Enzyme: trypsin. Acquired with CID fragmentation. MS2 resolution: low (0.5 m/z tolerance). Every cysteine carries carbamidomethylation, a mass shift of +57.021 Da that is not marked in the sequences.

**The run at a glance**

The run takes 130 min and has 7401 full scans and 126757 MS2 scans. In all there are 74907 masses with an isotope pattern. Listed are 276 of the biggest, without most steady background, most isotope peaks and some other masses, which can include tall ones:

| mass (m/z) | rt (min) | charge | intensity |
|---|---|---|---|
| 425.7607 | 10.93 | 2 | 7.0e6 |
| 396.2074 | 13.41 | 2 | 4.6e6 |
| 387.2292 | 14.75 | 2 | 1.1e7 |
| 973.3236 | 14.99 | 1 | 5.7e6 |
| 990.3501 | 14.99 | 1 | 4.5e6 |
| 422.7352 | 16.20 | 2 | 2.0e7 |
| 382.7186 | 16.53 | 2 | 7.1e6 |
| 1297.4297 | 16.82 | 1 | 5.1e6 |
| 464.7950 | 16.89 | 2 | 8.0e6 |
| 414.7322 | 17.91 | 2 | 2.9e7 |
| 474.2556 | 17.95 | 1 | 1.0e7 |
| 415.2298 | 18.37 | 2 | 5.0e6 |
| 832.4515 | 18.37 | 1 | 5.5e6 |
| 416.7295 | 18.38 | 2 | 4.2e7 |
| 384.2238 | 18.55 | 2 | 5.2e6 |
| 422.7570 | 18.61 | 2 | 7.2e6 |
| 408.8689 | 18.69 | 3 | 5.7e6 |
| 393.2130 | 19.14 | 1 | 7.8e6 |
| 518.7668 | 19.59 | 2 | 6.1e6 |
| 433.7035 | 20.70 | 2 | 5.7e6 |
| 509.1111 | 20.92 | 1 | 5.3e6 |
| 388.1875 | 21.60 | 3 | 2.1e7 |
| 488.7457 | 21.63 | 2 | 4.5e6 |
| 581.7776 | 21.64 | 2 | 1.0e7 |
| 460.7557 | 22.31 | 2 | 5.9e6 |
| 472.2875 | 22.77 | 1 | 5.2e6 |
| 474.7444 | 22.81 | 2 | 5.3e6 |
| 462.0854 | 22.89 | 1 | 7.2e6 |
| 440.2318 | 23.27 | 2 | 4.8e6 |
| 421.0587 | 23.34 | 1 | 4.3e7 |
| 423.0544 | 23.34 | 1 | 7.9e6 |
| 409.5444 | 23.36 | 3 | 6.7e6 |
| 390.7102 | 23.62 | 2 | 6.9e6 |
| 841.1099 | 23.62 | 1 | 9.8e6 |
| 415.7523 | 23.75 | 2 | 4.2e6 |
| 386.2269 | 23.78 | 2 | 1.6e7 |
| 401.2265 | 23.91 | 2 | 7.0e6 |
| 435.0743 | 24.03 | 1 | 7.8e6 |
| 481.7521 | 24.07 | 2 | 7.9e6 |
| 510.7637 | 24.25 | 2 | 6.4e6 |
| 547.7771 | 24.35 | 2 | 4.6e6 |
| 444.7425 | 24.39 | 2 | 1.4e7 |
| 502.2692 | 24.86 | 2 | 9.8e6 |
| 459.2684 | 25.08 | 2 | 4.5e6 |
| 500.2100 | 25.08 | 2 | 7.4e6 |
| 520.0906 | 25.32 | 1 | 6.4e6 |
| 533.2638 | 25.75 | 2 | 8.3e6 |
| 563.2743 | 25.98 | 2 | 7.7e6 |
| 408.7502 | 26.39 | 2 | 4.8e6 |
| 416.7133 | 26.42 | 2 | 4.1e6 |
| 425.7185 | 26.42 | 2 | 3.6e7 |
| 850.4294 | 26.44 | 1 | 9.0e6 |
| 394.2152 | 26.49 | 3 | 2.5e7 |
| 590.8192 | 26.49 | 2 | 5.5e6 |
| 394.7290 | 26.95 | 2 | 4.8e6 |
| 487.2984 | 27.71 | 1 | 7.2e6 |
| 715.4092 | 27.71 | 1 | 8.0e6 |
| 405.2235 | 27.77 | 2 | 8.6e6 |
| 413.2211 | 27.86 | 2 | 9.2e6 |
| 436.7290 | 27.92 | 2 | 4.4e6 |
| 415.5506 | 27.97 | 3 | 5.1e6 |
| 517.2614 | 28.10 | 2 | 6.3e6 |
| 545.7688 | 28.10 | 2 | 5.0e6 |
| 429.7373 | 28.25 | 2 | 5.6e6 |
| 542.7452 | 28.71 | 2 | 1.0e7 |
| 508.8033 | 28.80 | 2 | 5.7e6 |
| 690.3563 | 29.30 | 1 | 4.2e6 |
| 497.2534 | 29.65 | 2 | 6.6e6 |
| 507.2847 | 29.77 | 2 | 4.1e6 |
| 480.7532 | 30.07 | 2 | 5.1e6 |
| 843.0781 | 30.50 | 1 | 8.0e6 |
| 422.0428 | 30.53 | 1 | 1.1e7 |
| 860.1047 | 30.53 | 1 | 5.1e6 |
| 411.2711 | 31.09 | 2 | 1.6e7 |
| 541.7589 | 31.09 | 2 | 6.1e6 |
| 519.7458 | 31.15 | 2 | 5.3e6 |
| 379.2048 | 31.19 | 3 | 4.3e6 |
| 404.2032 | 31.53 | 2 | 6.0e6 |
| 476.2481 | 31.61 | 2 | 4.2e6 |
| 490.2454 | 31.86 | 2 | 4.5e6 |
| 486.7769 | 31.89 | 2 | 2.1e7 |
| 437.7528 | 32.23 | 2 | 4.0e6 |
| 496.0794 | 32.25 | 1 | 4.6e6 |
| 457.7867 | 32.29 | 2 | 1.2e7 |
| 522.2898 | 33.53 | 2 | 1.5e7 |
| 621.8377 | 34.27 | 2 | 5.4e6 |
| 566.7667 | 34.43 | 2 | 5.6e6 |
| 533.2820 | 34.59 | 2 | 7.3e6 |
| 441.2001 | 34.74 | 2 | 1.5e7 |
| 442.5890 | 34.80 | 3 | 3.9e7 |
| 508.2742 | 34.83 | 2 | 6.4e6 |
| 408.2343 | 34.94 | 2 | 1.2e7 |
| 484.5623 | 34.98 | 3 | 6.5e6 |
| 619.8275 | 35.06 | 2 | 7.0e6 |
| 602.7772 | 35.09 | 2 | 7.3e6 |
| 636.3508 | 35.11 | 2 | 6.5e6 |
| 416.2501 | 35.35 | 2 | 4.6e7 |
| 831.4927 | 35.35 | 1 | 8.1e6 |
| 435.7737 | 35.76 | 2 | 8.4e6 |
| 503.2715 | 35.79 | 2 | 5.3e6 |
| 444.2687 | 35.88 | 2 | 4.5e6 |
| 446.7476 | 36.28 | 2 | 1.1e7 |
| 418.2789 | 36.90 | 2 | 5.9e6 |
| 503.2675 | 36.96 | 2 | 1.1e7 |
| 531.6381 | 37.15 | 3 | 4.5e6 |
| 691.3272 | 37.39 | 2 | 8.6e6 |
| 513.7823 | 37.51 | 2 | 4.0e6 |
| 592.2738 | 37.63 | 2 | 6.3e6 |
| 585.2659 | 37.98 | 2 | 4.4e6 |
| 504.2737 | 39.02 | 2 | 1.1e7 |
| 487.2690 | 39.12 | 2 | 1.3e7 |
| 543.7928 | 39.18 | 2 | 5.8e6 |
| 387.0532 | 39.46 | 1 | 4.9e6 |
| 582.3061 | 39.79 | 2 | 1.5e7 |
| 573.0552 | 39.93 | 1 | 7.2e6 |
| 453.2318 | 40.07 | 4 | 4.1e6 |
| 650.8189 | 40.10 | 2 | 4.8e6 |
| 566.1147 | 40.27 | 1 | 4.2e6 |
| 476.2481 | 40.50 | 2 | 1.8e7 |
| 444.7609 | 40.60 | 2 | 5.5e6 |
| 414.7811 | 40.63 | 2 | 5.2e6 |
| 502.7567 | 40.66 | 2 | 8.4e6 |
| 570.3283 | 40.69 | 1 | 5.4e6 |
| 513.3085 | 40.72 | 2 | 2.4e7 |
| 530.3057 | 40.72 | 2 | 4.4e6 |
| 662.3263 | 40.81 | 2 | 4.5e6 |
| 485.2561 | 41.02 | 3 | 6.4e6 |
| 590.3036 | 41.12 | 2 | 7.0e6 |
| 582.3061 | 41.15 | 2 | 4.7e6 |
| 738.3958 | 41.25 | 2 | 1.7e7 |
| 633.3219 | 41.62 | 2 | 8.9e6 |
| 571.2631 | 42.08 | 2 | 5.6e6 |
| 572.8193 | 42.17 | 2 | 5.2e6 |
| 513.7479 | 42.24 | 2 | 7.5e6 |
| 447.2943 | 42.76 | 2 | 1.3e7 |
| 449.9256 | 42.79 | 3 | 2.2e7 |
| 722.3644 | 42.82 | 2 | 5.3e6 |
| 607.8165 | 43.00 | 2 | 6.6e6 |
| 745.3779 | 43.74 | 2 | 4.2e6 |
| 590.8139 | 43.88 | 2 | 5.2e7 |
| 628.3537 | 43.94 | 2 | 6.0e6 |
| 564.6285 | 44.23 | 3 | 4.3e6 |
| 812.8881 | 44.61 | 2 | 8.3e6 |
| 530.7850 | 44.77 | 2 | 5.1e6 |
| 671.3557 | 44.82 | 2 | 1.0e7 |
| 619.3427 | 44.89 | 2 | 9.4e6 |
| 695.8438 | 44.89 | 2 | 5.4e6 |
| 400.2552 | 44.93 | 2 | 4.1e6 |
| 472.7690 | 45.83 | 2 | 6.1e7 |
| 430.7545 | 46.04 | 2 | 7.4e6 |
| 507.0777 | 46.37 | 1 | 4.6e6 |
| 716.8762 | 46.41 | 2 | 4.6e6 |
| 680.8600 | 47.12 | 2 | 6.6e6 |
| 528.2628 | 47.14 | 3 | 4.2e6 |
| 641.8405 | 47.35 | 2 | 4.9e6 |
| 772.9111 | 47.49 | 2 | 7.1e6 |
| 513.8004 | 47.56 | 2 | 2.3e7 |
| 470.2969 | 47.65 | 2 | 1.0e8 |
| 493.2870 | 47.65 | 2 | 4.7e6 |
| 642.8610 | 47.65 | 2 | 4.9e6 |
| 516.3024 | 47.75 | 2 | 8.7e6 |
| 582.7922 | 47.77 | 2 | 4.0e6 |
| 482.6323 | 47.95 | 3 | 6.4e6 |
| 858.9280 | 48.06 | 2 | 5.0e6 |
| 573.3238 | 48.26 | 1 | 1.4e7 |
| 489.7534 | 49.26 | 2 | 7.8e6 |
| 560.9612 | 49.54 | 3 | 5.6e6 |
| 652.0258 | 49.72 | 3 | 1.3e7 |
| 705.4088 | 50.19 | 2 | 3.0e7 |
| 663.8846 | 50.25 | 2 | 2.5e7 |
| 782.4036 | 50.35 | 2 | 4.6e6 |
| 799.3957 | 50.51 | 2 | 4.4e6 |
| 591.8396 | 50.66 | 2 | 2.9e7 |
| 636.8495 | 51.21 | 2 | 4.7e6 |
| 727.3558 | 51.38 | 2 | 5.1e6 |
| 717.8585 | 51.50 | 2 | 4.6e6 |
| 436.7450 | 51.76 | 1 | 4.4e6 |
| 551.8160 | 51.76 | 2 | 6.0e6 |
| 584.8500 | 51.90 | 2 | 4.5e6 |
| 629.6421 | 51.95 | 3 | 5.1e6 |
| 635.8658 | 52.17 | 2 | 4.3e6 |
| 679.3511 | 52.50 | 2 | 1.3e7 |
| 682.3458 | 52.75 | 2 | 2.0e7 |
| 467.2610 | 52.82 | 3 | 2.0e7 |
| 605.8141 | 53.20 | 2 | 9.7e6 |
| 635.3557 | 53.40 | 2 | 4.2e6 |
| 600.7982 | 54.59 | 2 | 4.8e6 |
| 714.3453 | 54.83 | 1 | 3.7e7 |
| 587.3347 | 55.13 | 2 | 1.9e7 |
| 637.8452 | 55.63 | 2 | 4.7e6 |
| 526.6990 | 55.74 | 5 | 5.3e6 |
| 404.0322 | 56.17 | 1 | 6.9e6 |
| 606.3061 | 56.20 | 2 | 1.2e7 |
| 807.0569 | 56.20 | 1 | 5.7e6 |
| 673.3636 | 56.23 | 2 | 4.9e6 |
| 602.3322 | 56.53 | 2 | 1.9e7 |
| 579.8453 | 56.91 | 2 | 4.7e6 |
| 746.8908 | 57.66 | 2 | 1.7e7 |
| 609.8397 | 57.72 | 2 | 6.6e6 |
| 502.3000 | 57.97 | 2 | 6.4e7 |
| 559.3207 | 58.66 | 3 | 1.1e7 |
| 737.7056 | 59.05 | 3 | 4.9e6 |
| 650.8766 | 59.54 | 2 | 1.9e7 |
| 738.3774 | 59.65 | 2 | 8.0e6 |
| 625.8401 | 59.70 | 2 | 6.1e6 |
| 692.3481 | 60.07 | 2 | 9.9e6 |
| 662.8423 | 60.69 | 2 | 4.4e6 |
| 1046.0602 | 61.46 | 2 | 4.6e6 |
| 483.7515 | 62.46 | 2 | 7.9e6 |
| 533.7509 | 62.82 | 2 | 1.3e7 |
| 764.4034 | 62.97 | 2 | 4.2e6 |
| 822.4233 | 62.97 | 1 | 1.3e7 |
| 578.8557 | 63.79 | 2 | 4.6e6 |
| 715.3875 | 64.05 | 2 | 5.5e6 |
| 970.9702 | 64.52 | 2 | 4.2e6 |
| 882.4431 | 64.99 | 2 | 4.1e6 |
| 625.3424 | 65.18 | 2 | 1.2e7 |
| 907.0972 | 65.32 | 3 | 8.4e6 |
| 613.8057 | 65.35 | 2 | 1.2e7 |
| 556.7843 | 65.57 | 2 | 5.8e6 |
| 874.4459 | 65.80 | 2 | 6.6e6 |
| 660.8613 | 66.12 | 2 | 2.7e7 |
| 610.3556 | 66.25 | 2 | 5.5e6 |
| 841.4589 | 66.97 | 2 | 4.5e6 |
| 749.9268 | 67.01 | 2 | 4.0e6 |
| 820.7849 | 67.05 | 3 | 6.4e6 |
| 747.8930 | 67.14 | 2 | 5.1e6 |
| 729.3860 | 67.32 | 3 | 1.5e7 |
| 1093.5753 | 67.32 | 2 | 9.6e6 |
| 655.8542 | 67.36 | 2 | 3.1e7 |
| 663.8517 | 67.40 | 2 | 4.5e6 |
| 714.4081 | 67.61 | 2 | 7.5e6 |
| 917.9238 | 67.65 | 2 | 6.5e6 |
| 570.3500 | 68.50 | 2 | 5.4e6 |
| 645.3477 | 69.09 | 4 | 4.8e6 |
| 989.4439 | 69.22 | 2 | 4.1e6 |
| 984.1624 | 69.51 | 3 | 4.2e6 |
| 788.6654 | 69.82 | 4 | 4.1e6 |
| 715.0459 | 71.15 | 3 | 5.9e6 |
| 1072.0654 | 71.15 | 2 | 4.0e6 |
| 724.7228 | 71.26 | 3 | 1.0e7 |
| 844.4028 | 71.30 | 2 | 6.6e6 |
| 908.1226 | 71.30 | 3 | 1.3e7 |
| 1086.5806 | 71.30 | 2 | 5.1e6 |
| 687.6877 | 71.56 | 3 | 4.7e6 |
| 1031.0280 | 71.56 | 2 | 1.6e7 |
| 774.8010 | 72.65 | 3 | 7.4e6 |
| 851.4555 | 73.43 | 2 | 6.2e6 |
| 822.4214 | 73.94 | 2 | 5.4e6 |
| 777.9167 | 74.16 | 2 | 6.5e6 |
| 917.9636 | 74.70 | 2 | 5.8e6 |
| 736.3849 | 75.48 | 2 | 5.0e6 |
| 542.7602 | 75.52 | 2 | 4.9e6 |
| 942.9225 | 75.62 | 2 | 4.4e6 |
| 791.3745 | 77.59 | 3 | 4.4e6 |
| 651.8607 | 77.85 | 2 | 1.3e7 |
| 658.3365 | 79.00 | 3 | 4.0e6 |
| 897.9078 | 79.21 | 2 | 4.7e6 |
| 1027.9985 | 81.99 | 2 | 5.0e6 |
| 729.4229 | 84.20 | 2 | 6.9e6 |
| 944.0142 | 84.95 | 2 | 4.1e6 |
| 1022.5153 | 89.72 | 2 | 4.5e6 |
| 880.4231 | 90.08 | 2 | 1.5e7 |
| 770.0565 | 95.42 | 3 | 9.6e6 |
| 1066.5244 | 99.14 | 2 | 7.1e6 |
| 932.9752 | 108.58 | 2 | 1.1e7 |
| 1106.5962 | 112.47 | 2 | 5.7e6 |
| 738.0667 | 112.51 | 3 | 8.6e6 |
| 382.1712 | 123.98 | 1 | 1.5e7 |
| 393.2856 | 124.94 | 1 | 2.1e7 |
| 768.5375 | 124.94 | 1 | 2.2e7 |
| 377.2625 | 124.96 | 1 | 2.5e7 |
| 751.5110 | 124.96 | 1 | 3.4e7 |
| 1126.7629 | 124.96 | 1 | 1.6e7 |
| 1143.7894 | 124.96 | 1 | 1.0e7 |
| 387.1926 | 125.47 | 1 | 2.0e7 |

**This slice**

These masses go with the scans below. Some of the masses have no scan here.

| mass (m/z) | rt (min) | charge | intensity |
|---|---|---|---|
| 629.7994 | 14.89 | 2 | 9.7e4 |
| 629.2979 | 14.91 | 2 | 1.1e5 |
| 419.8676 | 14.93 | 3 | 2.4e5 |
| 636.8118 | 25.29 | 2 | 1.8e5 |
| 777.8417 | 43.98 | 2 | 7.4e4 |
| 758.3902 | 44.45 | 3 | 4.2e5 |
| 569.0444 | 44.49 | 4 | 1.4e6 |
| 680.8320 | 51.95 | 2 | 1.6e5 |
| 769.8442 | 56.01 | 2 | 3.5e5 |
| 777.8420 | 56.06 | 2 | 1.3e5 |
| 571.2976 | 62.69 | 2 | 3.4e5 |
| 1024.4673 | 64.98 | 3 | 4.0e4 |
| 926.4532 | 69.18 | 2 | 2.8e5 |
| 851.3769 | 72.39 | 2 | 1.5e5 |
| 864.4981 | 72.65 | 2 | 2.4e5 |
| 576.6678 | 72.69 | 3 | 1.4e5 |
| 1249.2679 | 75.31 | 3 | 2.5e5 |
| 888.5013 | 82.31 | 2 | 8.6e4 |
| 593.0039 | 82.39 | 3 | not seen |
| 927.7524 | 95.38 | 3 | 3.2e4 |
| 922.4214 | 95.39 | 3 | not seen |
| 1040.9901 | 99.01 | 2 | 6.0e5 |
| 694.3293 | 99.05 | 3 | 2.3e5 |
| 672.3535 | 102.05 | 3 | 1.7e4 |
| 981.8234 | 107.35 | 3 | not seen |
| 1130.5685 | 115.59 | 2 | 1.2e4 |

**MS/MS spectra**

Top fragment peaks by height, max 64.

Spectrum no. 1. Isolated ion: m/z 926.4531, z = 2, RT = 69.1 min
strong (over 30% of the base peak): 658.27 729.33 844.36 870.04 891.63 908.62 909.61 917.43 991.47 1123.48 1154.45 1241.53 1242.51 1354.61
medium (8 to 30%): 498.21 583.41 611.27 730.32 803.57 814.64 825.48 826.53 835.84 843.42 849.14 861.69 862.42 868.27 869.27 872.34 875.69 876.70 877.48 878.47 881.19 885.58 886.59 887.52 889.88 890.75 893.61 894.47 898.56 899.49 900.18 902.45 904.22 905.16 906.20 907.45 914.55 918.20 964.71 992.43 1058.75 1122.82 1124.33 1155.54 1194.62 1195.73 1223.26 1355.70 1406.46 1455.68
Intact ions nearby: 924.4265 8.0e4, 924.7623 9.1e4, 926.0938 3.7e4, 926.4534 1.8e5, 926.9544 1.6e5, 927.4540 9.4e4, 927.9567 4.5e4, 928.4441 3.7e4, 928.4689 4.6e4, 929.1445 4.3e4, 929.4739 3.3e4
Best candidate: LPDATLSYFDAPDGELK
Assignment confidence: 98%
Fragment assignments:
- y11, 1241.53
- y9, 991.47
- y7, 729.33
- y10, 1154.45
- precursor-H2O^2, 917.43
- b10, 1123.48
- y11 M+1, 1242.51
- y8, 844.36
- y16^2, 870.04
- y6, 658.27
- y12, 1354.61
- b8-H2O, 843.42
- b10 M+1, 1124.33
- y7 M+1, 730.32
- y9 M+1, 992.43
- y10 M+1, 1155.54
- y12 M+1, 1355.70
- y13, 1455.68
- b11, 1194.62
- b5, 498.21
- b11 M+1, 1195.73
- b6, 611.27

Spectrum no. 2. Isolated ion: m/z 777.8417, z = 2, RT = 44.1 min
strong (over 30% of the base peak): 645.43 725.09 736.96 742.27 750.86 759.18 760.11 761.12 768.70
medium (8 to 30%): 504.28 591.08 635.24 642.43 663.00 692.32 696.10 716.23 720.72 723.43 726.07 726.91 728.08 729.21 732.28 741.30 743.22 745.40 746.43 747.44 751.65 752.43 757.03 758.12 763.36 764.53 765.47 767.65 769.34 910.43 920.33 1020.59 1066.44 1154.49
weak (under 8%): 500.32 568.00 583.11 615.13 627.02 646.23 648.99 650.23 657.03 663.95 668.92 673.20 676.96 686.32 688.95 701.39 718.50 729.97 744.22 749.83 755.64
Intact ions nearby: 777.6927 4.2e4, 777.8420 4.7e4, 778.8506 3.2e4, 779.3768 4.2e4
Best candidate: ISAEDEM(ox)AGMDLTR
Assignment confidence: 99%
Fragment assignments:
- b6, 645.43
- precursor-H2O^2, 768.70
- y6, 692.32
- y7, 763.36
- b9, 920.33
- y4, 504.28
- y10, 1154.49
- y7 M+1, 764.53
- y5, 635.24
- y11^2, 642.43
- y8, 910.43
- b6 M+1, 646.23

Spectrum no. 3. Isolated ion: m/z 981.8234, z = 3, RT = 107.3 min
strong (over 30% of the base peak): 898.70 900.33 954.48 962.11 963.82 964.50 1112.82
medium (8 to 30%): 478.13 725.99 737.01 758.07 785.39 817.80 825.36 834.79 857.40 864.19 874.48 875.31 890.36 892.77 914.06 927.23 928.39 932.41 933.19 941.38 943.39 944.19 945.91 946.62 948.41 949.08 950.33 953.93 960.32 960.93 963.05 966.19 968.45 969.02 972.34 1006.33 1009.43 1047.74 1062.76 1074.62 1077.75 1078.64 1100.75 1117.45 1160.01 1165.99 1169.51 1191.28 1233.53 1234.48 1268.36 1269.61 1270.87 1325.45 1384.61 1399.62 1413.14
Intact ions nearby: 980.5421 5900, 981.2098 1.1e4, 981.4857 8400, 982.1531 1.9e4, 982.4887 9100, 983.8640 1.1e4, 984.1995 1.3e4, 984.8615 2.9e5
Best candidate: LDNFDGPAVGEVAVEAQLYEEAFAIFK picked at isotope +1
Assignment confidence: 50%
Alternatives: LDN(deam)FDGPAVGEVAVEAQLYEEAFAIFK (20%)
Fragment assignments for the first candidate:
- y8, 954.48
- y4 or y8^2, 478.13
- b25^2, 1325.45
- y9, 1117.45
- b10-H2O, 968.45
- b14, 1384.61
- y22^2, 1169.51
- y7, 825.36

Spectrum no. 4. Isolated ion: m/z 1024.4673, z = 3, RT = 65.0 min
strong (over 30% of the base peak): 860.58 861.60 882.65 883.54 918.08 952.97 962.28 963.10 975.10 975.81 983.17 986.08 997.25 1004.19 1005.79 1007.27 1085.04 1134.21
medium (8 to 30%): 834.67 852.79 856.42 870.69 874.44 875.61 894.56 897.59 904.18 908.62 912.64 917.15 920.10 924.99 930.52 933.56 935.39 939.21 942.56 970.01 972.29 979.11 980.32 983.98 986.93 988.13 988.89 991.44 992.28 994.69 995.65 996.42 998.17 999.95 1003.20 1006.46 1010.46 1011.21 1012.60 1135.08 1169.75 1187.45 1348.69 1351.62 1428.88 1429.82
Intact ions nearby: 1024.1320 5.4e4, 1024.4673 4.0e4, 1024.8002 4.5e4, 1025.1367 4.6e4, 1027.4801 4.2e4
Best candidate: ITCDENAVDEGFPYARPSVCELTGDVR picked at isotope +1
Assignment confidence: 40%
Fragment assignments:
- y15^2, 860.58
- y25^3, 952.97
- y20^2, 1134.21
- y17^2, 962.28
- y25^2, 1428.88
- y21^2, 1169.75
- b12, 1351.62
- y24^2, 1348.69
- b11-NH3, 1187.45
- b16^2, 920.10

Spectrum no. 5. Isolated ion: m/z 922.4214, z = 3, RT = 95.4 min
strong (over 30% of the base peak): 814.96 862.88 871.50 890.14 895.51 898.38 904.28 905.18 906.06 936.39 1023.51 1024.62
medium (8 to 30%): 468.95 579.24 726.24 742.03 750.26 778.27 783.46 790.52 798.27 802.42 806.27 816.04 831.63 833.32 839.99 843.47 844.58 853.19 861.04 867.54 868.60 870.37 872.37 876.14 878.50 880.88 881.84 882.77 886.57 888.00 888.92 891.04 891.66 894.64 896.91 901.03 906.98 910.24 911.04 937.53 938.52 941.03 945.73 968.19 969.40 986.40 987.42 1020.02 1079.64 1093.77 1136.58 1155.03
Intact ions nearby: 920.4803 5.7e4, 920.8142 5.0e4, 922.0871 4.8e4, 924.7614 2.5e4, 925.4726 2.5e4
Best candidate: YLMEFNSTPGDLMELSPLFSDDSR picked at isotope +1
Assignment confidence: 90%
Fragment assignments:
- y8, 936.39
- y16^2, 890.14
- b16-H2O^2, 906.06
- b14^2, 814.96
- b15^2, 871.50
- y9, 1023.51
- b8, 986.40
- y8 M+1, 937.53
- b19^2, 1093.77
- y6, 726.24
- b8 M+1, 987.42
- y5, 579.24
- b6, 798.27
- b8-NH3, 969.40
- y10, 1136.58
- b13^2, 750.26
- b18^2, 1020.02

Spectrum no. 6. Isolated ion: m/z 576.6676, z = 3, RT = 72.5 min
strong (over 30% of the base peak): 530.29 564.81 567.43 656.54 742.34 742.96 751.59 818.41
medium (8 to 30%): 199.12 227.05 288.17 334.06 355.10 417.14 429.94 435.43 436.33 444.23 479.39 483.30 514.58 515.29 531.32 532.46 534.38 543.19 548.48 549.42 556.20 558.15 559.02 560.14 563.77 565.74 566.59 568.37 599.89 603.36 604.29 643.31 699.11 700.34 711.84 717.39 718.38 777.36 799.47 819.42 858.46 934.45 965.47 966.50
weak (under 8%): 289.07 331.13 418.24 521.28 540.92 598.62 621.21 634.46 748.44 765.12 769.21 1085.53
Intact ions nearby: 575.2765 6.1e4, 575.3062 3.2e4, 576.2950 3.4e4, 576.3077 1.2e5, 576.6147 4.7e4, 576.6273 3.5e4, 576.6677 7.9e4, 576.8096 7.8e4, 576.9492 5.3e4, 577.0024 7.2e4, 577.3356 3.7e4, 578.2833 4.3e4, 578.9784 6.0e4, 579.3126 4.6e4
Best candidate: LISEATAIAGTGLIELR
Assignment confidence: 99%
Fragment assignments:
- y15-H2O^2, 742.34
- y15^2, 751.59
- y4, 530.29
- b14^2, 656.54
- y3, 417.14
- b13^2, 599.89
- b12-H2O^2, 534.38
- y6, 700.34
- b2, 227.05
- y8, 858.46
- b8, 799.47
- y5 or y13^2, 643.31
- y2, 288.17
- a2, 199.12
- b12^2, 543.19
- y8^2, 429.94
- b16^2, 777.36
- y13-H2O^2, 634.46
- b12, 1085.53
- y3 M+1, 418.24

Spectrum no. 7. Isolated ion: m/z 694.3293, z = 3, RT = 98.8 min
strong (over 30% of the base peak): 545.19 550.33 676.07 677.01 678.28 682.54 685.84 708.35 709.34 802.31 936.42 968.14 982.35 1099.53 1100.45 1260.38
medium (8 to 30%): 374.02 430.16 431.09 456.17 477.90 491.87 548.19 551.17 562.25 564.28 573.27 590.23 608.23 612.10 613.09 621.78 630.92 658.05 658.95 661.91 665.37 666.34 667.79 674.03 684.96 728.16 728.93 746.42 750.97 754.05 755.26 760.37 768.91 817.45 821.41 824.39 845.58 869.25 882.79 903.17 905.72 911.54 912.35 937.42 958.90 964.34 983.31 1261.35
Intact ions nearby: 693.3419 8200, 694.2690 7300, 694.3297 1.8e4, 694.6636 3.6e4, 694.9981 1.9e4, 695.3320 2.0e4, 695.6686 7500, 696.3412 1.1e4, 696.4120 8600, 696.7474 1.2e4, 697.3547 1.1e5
Best candidate: EFDSFQDIYDLYDGLLK
Assignment confidence: 99%
Fragment assignments:
- y6, 708.35
- y9^2, 550.33
- b8, 982.35
- y6 M+1, 709.34
- b10, 1260.38
- y8, 936.42
- b11-H2O^2, 678.28
- y9, 1099.53
- b16^2, 968.14
- y13^2, 802.31
- y5, 545.19
- y8 M+1, 937.42
- b9^2, 573.27
- b7, 869.25
- y4, 430.16
- b9-H2O^2, 564.28
- y7, 821.41
- b15^2, 911.54
- b8 M+1, 983.31
- b8-H2O, 964.34
- b3-H2O, 374.02
- b8^2, 491.87
- y14^2, 845.58
- y15^2, 903.17
- b16-H2O^2, 958.90
- b12^2, 768.91
- b13-H2O^2, 817.45
- b10-H2O^2, 621.78
- b10 M+1, 1261.35
- y12^2, 728.16
- b10^2, 630.92

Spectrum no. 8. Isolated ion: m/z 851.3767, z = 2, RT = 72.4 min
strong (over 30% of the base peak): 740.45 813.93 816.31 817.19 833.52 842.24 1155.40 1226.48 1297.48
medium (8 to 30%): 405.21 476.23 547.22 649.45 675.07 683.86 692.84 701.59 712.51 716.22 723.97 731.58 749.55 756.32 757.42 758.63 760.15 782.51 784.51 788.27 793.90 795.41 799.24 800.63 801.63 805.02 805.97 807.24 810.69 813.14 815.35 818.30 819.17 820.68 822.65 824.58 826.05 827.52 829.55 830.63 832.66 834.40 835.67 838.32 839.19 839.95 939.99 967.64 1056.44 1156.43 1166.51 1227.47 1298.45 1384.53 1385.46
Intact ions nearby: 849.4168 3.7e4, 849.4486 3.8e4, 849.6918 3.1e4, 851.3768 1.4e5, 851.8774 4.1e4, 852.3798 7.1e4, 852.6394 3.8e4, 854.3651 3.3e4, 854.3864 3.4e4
Best candidate: DYFEDEKEVAASLEG
Assignment confidence: 99%
Fragment assignments:
- b11, 1297.48
- b14^2, 813.93
- precursor-H2O^2, 842.24
- b10, 1226.48
- b9, 1155.40
- b11 M+1, 1298.45
- y14^2, 793.90
- b12, 1384.53
- y4, 405.21
- b10 M+1, 1227.47
- b9 M+1, 1156.43
- b8, 1056.44
- y5, 476.23
- b6, 799.24
- y13^2, 712.51
- b12 M+1, 1385.46
- y6, 547.22

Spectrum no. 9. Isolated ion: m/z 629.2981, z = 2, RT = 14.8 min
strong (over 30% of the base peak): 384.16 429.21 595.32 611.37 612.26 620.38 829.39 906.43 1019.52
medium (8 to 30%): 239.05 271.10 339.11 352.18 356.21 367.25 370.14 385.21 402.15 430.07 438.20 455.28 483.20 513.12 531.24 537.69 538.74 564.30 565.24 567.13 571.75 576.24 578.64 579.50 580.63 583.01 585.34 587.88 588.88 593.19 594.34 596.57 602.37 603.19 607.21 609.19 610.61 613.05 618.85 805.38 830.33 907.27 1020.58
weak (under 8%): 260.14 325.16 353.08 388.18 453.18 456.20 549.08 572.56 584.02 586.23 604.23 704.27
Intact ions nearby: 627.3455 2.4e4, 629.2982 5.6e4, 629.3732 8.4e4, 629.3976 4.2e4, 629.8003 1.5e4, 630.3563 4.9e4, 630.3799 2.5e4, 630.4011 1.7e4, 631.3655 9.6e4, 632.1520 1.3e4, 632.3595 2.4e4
Best candidate: THLTTCDPNAK
Assignment confidence: 90%
Fragment assignments:
- precursor-H2O^2, 620.38
- y4, 429.21
- y9, 1019.52
- b7, 829.39
- y8, 906.43
- b3, 352.18
- y9 M+1, 1020.58
- b7 M+1, 830.33
- y8 M+1, 907.27
- b2, 239.05
- y7, 805.38
- y4 M+1, 430.07
- b4, 453.18
- y6, 704.27

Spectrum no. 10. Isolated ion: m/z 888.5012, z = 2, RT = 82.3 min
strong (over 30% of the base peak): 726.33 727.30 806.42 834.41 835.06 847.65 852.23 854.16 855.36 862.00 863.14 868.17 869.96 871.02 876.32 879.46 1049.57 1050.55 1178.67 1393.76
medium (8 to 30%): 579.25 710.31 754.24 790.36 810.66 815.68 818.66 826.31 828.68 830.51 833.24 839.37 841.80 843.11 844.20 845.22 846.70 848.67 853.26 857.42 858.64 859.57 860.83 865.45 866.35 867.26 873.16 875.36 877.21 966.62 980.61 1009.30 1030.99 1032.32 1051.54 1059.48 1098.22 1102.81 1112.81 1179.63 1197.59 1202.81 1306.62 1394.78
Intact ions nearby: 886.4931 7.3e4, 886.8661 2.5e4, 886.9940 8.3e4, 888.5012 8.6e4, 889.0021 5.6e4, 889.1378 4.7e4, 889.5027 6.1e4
Best candidate: IGLVSQEPLLFMTSIK
Assignment confidence: 90%
Fragment assignments:
- y9, 1049.57
- y12, 1393.76
- y10, 1178.67
- b7, 727.30
- y6, 726.33
- precursor-H2O^2, 879.46
- b8-H2O, 806.42
- y7, 839.37
- y12 M+1, 1394.78
- y11, 1306.62
- b7-NH3, 710.31
- y5, 579.25
- b11, 1197.59

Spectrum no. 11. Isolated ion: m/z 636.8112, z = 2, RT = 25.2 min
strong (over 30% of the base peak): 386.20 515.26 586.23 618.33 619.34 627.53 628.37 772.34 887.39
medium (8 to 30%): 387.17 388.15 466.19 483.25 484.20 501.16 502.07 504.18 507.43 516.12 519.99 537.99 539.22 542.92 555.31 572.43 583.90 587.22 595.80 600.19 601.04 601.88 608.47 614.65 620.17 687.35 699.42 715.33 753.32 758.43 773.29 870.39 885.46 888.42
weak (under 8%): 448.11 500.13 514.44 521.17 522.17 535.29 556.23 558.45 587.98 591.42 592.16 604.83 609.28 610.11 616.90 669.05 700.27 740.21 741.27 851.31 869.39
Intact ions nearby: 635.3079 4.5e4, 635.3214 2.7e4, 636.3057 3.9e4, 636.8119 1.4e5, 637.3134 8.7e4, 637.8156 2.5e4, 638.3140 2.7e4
Best candidate: STAQLGEAEPGGR
Assignment confidence: 99%
Fragment assignments:
- y4, 386.20
- precursor-H2O^2, 627.53
- y8, 772.34
- b9, 887.39
- y6, 586.23
- y5, 515.26
- b5, 501.16
- b8, 758.43
- b9 M+1, 888.42
- y9, 885.46
- y8 M+1, 773.29
- b7, 687.35
- y10^2, 507.43
- y7, 715.33
- y4 M+1, 387.17
- b9-NH3, 870.39
- y11^2, 542.92
- b5 M+1, 502.07
- y6 M+1, 587.22
- y5 M+1, 516.12
- b5-NH3, 484.20
- b5-H2O, 483.25
- b4, 388.15
- b9-H2O, 869.39
- b8-NH3, 741.27

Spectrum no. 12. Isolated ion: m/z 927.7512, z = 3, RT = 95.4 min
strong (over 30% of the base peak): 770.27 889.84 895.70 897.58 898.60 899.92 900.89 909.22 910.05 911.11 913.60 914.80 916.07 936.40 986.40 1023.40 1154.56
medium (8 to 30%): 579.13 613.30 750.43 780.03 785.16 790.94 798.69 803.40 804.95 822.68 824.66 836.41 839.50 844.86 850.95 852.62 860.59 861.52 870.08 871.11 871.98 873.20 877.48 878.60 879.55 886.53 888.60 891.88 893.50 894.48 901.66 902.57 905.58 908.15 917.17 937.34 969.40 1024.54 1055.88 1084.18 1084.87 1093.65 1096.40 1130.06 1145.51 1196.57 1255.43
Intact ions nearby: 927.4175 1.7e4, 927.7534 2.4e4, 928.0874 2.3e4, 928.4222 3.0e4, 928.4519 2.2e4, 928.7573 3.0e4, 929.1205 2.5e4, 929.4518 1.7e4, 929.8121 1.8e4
Best candidate: YLMEFNSTPGDLM(ox)ELSPLFSDDSR picked at isotope +1
Assignment confidence: 70%
Fragment assignments:
- y8, 936.40
- y9, 1023.40
- b8, 986.40
- y8 M+1, 937.34
- b8-NH3, 969.40
- y9 M+1, 1024.54
- y5, 579.13
- b15^2, 879.55
- b11, 1255.43
- y7, 839.50

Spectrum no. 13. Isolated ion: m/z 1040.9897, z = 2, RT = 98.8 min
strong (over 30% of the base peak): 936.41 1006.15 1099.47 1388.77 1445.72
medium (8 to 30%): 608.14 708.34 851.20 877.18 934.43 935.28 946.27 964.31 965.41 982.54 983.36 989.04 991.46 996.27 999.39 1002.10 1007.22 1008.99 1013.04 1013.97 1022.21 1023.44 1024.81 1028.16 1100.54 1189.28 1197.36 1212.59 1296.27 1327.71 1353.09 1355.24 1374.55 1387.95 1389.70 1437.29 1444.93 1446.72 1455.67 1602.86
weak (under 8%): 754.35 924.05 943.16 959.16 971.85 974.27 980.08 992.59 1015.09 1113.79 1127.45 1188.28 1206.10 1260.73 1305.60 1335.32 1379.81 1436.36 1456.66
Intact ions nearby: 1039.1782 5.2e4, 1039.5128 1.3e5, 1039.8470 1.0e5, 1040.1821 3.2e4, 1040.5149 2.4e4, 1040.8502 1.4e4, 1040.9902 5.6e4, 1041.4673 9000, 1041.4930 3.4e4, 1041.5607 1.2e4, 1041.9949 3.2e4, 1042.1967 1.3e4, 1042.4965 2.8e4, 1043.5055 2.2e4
Same neutral mass as scan 7, at another charge and at about the same time. The peaks in common include scan 7's y6, y8 and y9.
Best candidate: EFDSFQDIYDLYDGLLK
Assignment confidence: 99%
Fragment assignments:
- y9, 1099.47
- y8, 936.41
- y6, 708.34
- y9 M+1, 1100.54
- y11, 1327.71
- y12, 1455.67
- b8-NH3, 965.41
- b8-H2O, 964.31
- b7-H2O, 851.20
- y10, 1212.59
- b5-H2O, 608.14
- y13, 1602.86
- b9-H2O, 1127.45
- y12 M+1, 1456.66
- b6, 754.35

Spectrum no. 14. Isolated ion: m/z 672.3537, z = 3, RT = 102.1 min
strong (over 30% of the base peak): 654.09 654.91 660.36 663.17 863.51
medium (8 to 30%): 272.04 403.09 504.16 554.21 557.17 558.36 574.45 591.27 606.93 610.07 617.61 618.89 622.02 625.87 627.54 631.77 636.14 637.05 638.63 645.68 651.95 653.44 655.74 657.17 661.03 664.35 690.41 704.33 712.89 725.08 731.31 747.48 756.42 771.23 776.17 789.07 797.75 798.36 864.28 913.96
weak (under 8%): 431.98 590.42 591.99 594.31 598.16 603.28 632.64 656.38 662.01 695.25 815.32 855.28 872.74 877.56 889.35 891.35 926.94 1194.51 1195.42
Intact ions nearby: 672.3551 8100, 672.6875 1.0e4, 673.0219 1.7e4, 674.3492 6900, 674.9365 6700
Best candidate: ETENGLVEAVAVLVSTMPR
Assignment confidence: 90%
Fragment assignments:
- b13^2, 663.17
- b17-H2O^2, 863.51
- b13-H2O^2, 654.09
- y12^2, 637.05
- y5, 591.27
- b15-H2O^2, 747.48
- b12^2, 606.93
- y3, 403.09
- y2, 272.04
- b11^2, 557.17
- b14^2, 712.89
- b15^2, 756.42
- y4, 504.16
- y6, 690.41
- y15^2, 771.23
- b8-NH3, 855.28
- b12-H2O, 1194.51
- b12-H2O M+1, 1195.42

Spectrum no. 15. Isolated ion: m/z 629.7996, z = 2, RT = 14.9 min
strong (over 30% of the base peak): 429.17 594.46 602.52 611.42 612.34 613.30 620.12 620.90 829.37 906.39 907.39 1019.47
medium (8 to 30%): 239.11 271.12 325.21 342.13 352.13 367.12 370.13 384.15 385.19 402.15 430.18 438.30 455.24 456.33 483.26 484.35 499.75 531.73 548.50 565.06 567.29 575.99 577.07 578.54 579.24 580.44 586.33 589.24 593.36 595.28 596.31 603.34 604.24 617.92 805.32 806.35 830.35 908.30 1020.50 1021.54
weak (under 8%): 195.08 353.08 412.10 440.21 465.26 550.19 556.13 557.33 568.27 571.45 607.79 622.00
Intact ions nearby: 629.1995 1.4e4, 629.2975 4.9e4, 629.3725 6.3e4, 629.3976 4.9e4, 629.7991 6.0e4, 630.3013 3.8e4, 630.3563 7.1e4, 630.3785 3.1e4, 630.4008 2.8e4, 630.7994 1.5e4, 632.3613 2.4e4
Best candidate: THLTTCDPNAK picked at isotope +1
Assignment confidence: 99%
Fragment assignments:
- y9, 1019.47
- b7, 829.37
- precursor-H2O^2, 620.12
- y4, 429.17
- y8, 906.39
- b2, 239.11
- y9 M+1, 1020.50
- b7 M+1, 830.35
- b3, 352.13
- y4 M+1, 430.18
- y7, 805.32
- y4-NH3, 412.10

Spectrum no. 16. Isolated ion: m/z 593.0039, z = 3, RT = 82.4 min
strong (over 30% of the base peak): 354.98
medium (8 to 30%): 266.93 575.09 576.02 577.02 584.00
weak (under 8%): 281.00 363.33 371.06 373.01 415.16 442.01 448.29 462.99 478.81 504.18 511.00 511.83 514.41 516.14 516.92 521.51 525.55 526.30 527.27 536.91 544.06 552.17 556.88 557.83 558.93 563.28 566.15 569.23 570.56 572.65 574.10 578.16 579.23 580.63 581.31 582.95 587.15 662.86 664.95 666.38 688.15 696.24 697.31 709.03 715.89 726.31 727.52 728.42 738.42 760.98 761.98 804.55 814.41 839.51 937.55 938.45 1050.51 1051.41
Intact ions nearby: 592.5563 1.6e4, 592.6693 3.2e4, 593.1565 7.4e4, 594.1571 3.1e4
Best candidate: IGLVSQEPLLFMTSIK picked at isotope +1
Assignment confidence: 65%
Fragment assignments:
- y9^2, 525.55
- y6, 726.31
- y12^2, 697.31
- b10, 1050.51
- b12^2, 664.95
- y7, 839.51
- b10 M+1, 1051.41

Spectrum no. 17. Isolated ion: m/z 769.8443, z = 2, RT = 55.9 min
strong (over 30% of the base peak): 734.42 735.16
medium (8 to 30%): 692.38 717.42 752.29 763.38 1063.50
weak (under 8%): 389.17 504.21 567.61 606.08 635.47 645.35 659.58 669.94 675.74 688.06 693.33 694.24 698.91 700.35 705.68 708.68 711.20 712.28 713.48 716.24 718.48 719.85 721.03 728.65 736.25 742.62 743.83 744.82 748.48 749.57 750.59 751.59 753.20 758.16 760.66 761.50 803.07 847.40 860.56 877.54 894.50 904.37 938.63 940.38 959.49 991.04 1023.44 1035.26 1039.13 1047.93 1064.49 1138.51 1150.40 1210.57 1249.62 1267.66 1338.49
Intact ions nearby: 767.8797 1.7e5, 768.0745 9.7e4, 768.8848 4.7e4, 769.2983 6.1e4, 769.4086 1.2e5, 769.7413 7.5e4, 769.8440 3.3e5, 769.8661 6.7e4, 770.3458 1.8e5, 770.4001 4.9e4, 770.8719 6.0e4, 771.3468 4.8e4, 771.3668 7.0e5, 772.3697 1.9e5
Relative to scan 2, this peptide measures about 15.99 Da lighter. Recurring here: scan 2's b6, y4, y5, y6 and y7. Shifted by that mass: that scan's b9 to 904.37, y8 to 894.50, y10 to 1138.51.
Best candidate: ISAEDEMAGMDLTR
Assignment confidence: 99%
Fragment assignments:
- y6, 692.38
- y7, 763.38
- y4, 504.21
- y8, 894.50
- b8, 847.40
- y6 M+1, 693.33
- y10, 1138.51
- y9, 1023.44
- y5, 635.47
- y13^2, 713.48
- y3, 389.17
- y11, 1267.66
- b6, 645.35
- y11-H2O, 1249.62
- b9, 904.37

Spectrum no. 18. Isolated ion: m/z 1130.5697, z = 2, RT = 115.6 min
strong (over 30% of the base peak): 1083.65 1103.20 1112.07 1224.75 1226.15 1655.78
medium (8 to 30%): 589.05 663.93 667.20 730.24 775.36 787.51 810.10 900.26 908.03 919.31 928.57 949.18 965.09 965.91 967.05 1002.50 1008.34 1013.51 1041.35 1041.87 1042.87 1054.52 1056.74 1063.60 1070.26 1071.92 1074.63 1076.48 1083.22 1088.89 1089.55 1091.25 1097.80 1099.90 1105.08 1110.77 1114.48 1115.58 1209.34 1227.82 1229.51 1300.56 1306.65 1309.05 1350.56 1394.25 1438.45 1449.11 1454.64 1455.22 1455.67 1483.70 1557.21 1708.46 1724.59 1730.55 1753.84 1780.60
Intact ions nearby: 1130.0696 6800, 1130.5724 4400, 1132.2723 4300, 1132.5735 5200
Best candidate: DFSGVLSVLSSEFNIENFVR picked at isotope +1
Assignment confidence: 45%
Fragment assignments:
- y12, 1454.64
- b13-H2O, 1350.56
- b11-H2O, 1074.63
- y15, 1753.84
- b8-H2O, 787.51

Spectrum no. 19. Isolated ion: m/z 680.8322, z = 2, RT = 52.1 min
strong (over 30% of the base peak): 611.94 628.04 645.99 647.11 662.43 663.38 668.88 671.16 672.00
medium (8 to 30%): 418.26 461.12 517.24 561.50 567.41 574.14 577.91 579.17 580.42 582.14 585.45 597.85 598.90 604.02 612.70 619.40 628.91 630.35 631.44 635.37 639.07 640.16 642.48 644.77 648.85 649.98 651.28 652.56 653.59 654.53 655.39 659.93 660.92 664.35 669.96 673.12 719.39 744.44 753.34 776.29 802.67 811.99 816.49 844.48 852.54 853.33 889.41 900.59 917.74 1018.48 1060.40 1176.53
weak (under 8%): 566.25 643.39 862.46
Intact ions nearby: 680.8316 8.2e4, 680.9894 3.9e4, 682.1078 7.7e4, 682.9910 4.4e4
Best candidate: AIGTEIEWCPGK
Assignment confidence: 99%
Fragment assignments:
- precursor-H2O^2, 672.00
- y7, 889.41
- y4, 461.12
- y6, 776.29
- b9, 1060.40
- y10, 1176.53
- y8, 1018.48

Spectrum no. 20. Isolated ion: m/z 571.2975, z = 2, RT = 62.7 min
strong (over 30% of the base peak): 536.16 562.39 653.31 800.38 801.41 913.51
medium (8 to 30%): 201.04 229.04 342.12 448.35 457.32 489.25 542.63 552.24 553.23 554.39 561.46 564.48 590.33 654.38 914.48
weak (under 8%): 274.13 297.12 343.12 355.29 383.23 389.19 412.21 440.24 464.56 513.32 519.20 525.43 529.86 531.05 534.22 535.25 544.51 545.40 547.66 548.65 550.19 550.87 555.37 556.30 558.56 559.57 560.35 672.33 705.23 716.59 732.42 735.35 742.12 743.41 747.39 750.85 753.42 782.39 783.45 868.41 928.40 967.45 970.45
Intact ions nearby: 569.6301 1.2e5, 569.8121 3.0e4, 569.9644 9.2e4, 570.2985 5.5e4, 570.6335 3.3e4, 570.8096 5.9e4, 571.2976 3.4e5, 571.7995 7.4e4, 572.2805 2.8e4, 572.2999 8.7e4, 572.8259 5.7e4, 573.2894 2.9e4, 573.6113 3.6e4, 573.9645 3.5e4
Best candidate: DIIFTYDVR
Assignment confidence: 99%
Fragment assignments:
- y6, 800.38
- y7, 913.51
- precursor-H2O^2, 562.39
- y5, 653.31
- y6 M+1, 801.41
- y7^2, 457.32
- b2, 229.04
- a2, 201.04
- b3, 342.12
- y7 M+1, 914.48
- y4, 552.24
- b4, 489.25
- b5, 590.33
- y5 M+1, 654.38
- y7-H2O^2, 448.35
- y3, 389.19
- y2, 274.13
- b7, 868.41
- b6, 753.42
- y6-H2O, 782.39
- b6-H2O, 735.35
- y4-H2O, 534.22
- y4-NH3, 535.25
- b8, 967.45

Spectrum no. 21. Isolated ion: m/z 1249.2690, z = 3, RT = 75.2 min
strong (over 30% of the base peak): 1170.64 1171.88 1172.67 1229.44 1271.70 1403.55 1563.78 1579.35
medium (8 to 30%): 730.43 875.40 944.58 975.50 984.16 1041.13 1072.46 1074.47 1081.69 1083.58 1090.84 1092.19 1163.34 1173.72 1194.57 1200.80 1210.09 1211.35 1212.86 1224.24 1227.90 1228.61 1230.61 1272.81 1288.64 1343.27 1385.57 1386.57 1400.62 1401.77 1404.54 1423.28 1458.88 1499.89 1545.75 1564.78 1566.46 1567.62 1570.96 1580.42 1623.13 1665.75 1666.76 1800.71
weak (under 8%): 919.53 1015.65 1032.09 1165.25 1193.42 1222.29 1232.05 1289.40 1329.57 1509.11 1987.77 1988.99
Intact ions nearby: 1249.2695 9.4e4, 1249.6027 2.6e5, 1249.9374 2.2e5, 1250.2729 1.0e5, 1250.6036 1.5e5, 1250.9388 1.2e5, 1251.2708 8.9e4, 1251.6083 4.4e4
Best candidate: IASETSPGSACSVGVYVNCGSVYETPETLGATQLLK
Assignment confidence: 90%
Fragment assignments:
- y11, 1170.64
- b15, 1403.55
- y12, 1271.70
- b13-H2O or b24-H2O^2, 1229.44
- y14, 1563.78
- y30^2, 1579.35
- y7, 730.43
- y19^2, 1041.13
- y12 M+1, 1272.81
- b35^2, 1800.71
- b15 M+1, 1404.54
- y20^2, 1090.84
- y13, 1400.62
- b17, 1665.75
- b29-H2O^2, 1499.89
- y25^2, 1343.27
- y26^2, 1423.28
- b15-H2O, 1385.57
- b22^2, 1092.19
- b32^2 or y31^2, 1623.13
- y14 M+1, 1564.78
- b17 M+1, 1666.76
- b25^2, 1288.64
- y18^2, 984.16
- y20-H2O^2, 1081.69
- y27^2, 1458.88
- b15-H2O M+1, 1386.57
- y14-H2O, 1545.75
- y9, 944.58
- y16^2, 875.40
- b29^2, 1509.11
- y19-H2O^2, 1032.09

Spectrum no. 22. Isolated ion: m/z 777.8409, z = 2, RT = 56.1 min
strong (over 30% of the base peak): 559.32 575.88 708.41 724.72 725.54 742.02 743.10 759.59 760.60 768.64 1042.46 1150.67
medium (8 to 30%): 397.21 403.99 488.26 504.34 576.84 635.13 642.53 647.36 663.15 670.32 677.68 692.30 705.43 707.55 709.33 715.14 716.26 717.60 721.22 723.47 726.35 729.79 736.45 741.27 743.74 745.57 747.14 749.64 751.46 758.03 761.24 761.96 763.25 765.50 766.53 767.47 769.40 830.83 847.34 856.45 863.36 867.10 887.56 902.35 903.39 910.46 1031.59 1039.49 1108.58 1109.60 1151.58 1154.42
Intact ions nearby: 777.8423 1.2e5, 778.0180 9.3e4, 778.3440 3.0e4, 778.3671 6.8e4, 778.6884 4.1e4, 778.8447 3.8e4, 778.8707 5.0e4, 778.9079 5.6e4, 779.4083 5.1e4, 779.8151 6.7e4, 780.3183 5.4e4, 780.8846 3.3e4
The same precursor as scan 2, but 12 min later. Shared peaks include scan 2's y4, y5, y6, y7, y8 and y10.
Best candidate: ISAEDEM(ox)AGMDLTR
Assignment confidence: 95%
Fragment assignments:
- precursor-H2O^2, 768.64
- y6, 692.30
- y4, 504.34
- y7, 763.25
- y10, 1154.42
- b9-H2O, 902.35
- y8, 910.46
- a5, 488.26
- y5, 635.13
- y9, 1039.49
- b9-H2O M+1, 903.39
- b8, 863.36

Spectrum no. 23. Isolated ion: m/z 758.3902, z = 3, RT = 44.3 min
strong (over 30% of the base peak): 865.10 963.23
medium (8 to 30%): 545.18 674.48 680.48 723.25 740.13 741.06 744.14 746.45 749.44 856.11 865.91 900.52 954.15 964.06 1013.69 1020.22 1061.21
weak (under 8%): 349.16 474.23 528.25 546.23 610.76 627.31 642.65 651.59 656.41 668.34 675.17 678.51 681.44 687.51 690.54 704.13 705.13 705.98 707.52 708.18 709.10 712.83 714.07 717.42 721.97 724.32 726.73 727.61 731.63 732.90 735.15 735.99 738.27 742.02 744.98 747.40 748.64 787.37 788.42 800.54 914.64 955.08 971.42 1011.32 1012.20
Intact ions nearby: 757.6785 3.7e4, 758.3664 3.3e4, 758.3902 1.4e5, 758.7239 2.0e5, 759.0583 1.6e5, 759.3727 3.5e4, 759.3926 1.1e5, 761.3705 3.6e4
Best candidate: YANPVPAHVDHTAILEAPETK
Assignment confidence: 99%
Fragment assignments:
- y18^2, 963.23
- y16^2 or b16^2, 865.10
- y19^3, 680.48
- y19^2, 1020.22
- y6, 674.48
- y8, 900.52
- b14^2, 744.14
- y18-H2O^2, 954.15
- b16-H2O^2 or y16-H2O^2, 856.11
- b5 or y5, 545.18
- b19^2, 1013.69
- y7, 787.37
- b13^2, 687.51
- y17^2, 914.64
- b15^2, 800.54
- b3, 349.16
- y4, 474.23
- y9, 971.42
- y7 M+1, 788.42

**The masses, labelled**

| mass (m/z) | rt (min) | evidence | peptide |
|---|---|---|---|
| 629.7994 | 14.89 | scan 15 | THLTTCDPNAK picked at isotope +1 |
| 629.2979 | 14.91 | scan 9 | THLTTCDPNAK |
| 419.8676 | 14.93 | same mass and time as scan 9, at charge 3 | THLTTCDPNAK |
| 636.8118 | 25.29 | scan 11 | STAQLGEAEPGGR |
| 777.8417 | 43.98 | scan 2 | ISAEDEM(ox)AGMDLTR |
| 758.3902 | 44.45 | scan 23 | YANPVPAHVDHTAILEAPETK |
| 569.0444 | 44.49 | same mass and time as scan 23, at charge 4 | YANPVPAHVDHTAILEAPETK |
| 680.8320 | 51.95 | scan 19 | AIGTEIEWCPGK |
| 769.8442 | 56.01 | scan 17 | ISAEDEMAGMDLTR |
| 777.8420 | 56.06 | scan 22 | ISAEDEM(ox)AGMDLTR |
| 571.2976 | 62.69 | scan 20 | DIIFTYDVR |
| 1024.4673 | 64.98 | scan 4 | ITCDENAVDEGFPYARPSVCELTGDVR picked at isotope +1 (only a guess) |
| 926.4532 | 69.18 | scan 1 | LPDATLSYFDAPDGELK |
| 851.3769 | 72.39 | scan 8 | DYFEDEKEVAASLEG |
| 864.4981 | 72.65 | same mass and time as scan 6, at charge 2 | LISEATAIAGTGLIELR |
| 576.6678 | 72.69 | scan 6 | LISEATAIAGTGLIELR |
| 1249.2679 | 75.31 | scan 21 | IASETSPGSACSVGVYVNCGSVYETPETLGATQLLK |
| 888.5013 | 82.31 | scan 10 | IGLVSQEPLLFMTSIK |
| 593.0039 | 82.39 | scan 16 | IGLVSQEPLLFMTSIK picked at isotope +1 (uncertain) |
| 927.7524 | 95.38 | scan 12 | YLMEFNSTPGDLM(ox)ELSPLFSDDSR picked at isotope +1 (uncertain) |
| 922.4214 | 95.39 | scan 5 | YLMEFNSTPGDLMELSPLFSDDSR picked at isotope +1 |
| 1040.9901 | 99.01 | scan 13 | EFDSFQDIYDLYDGLLK |
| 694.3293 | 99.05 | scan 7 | EFDSFQDIYDLYDGLLK |
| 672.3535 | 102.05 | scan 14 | ETENGLVEAVAVLVSTMPR |
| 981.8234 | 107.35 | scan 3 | LDNFDGPAVGEVAVEAQLYEEAFAIFK picked at isotope +1 (only a guess) |
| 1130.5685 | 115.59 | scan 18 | DFSGVLSVLSSEFNIENFVR picked at isotope +1 (only a guess) |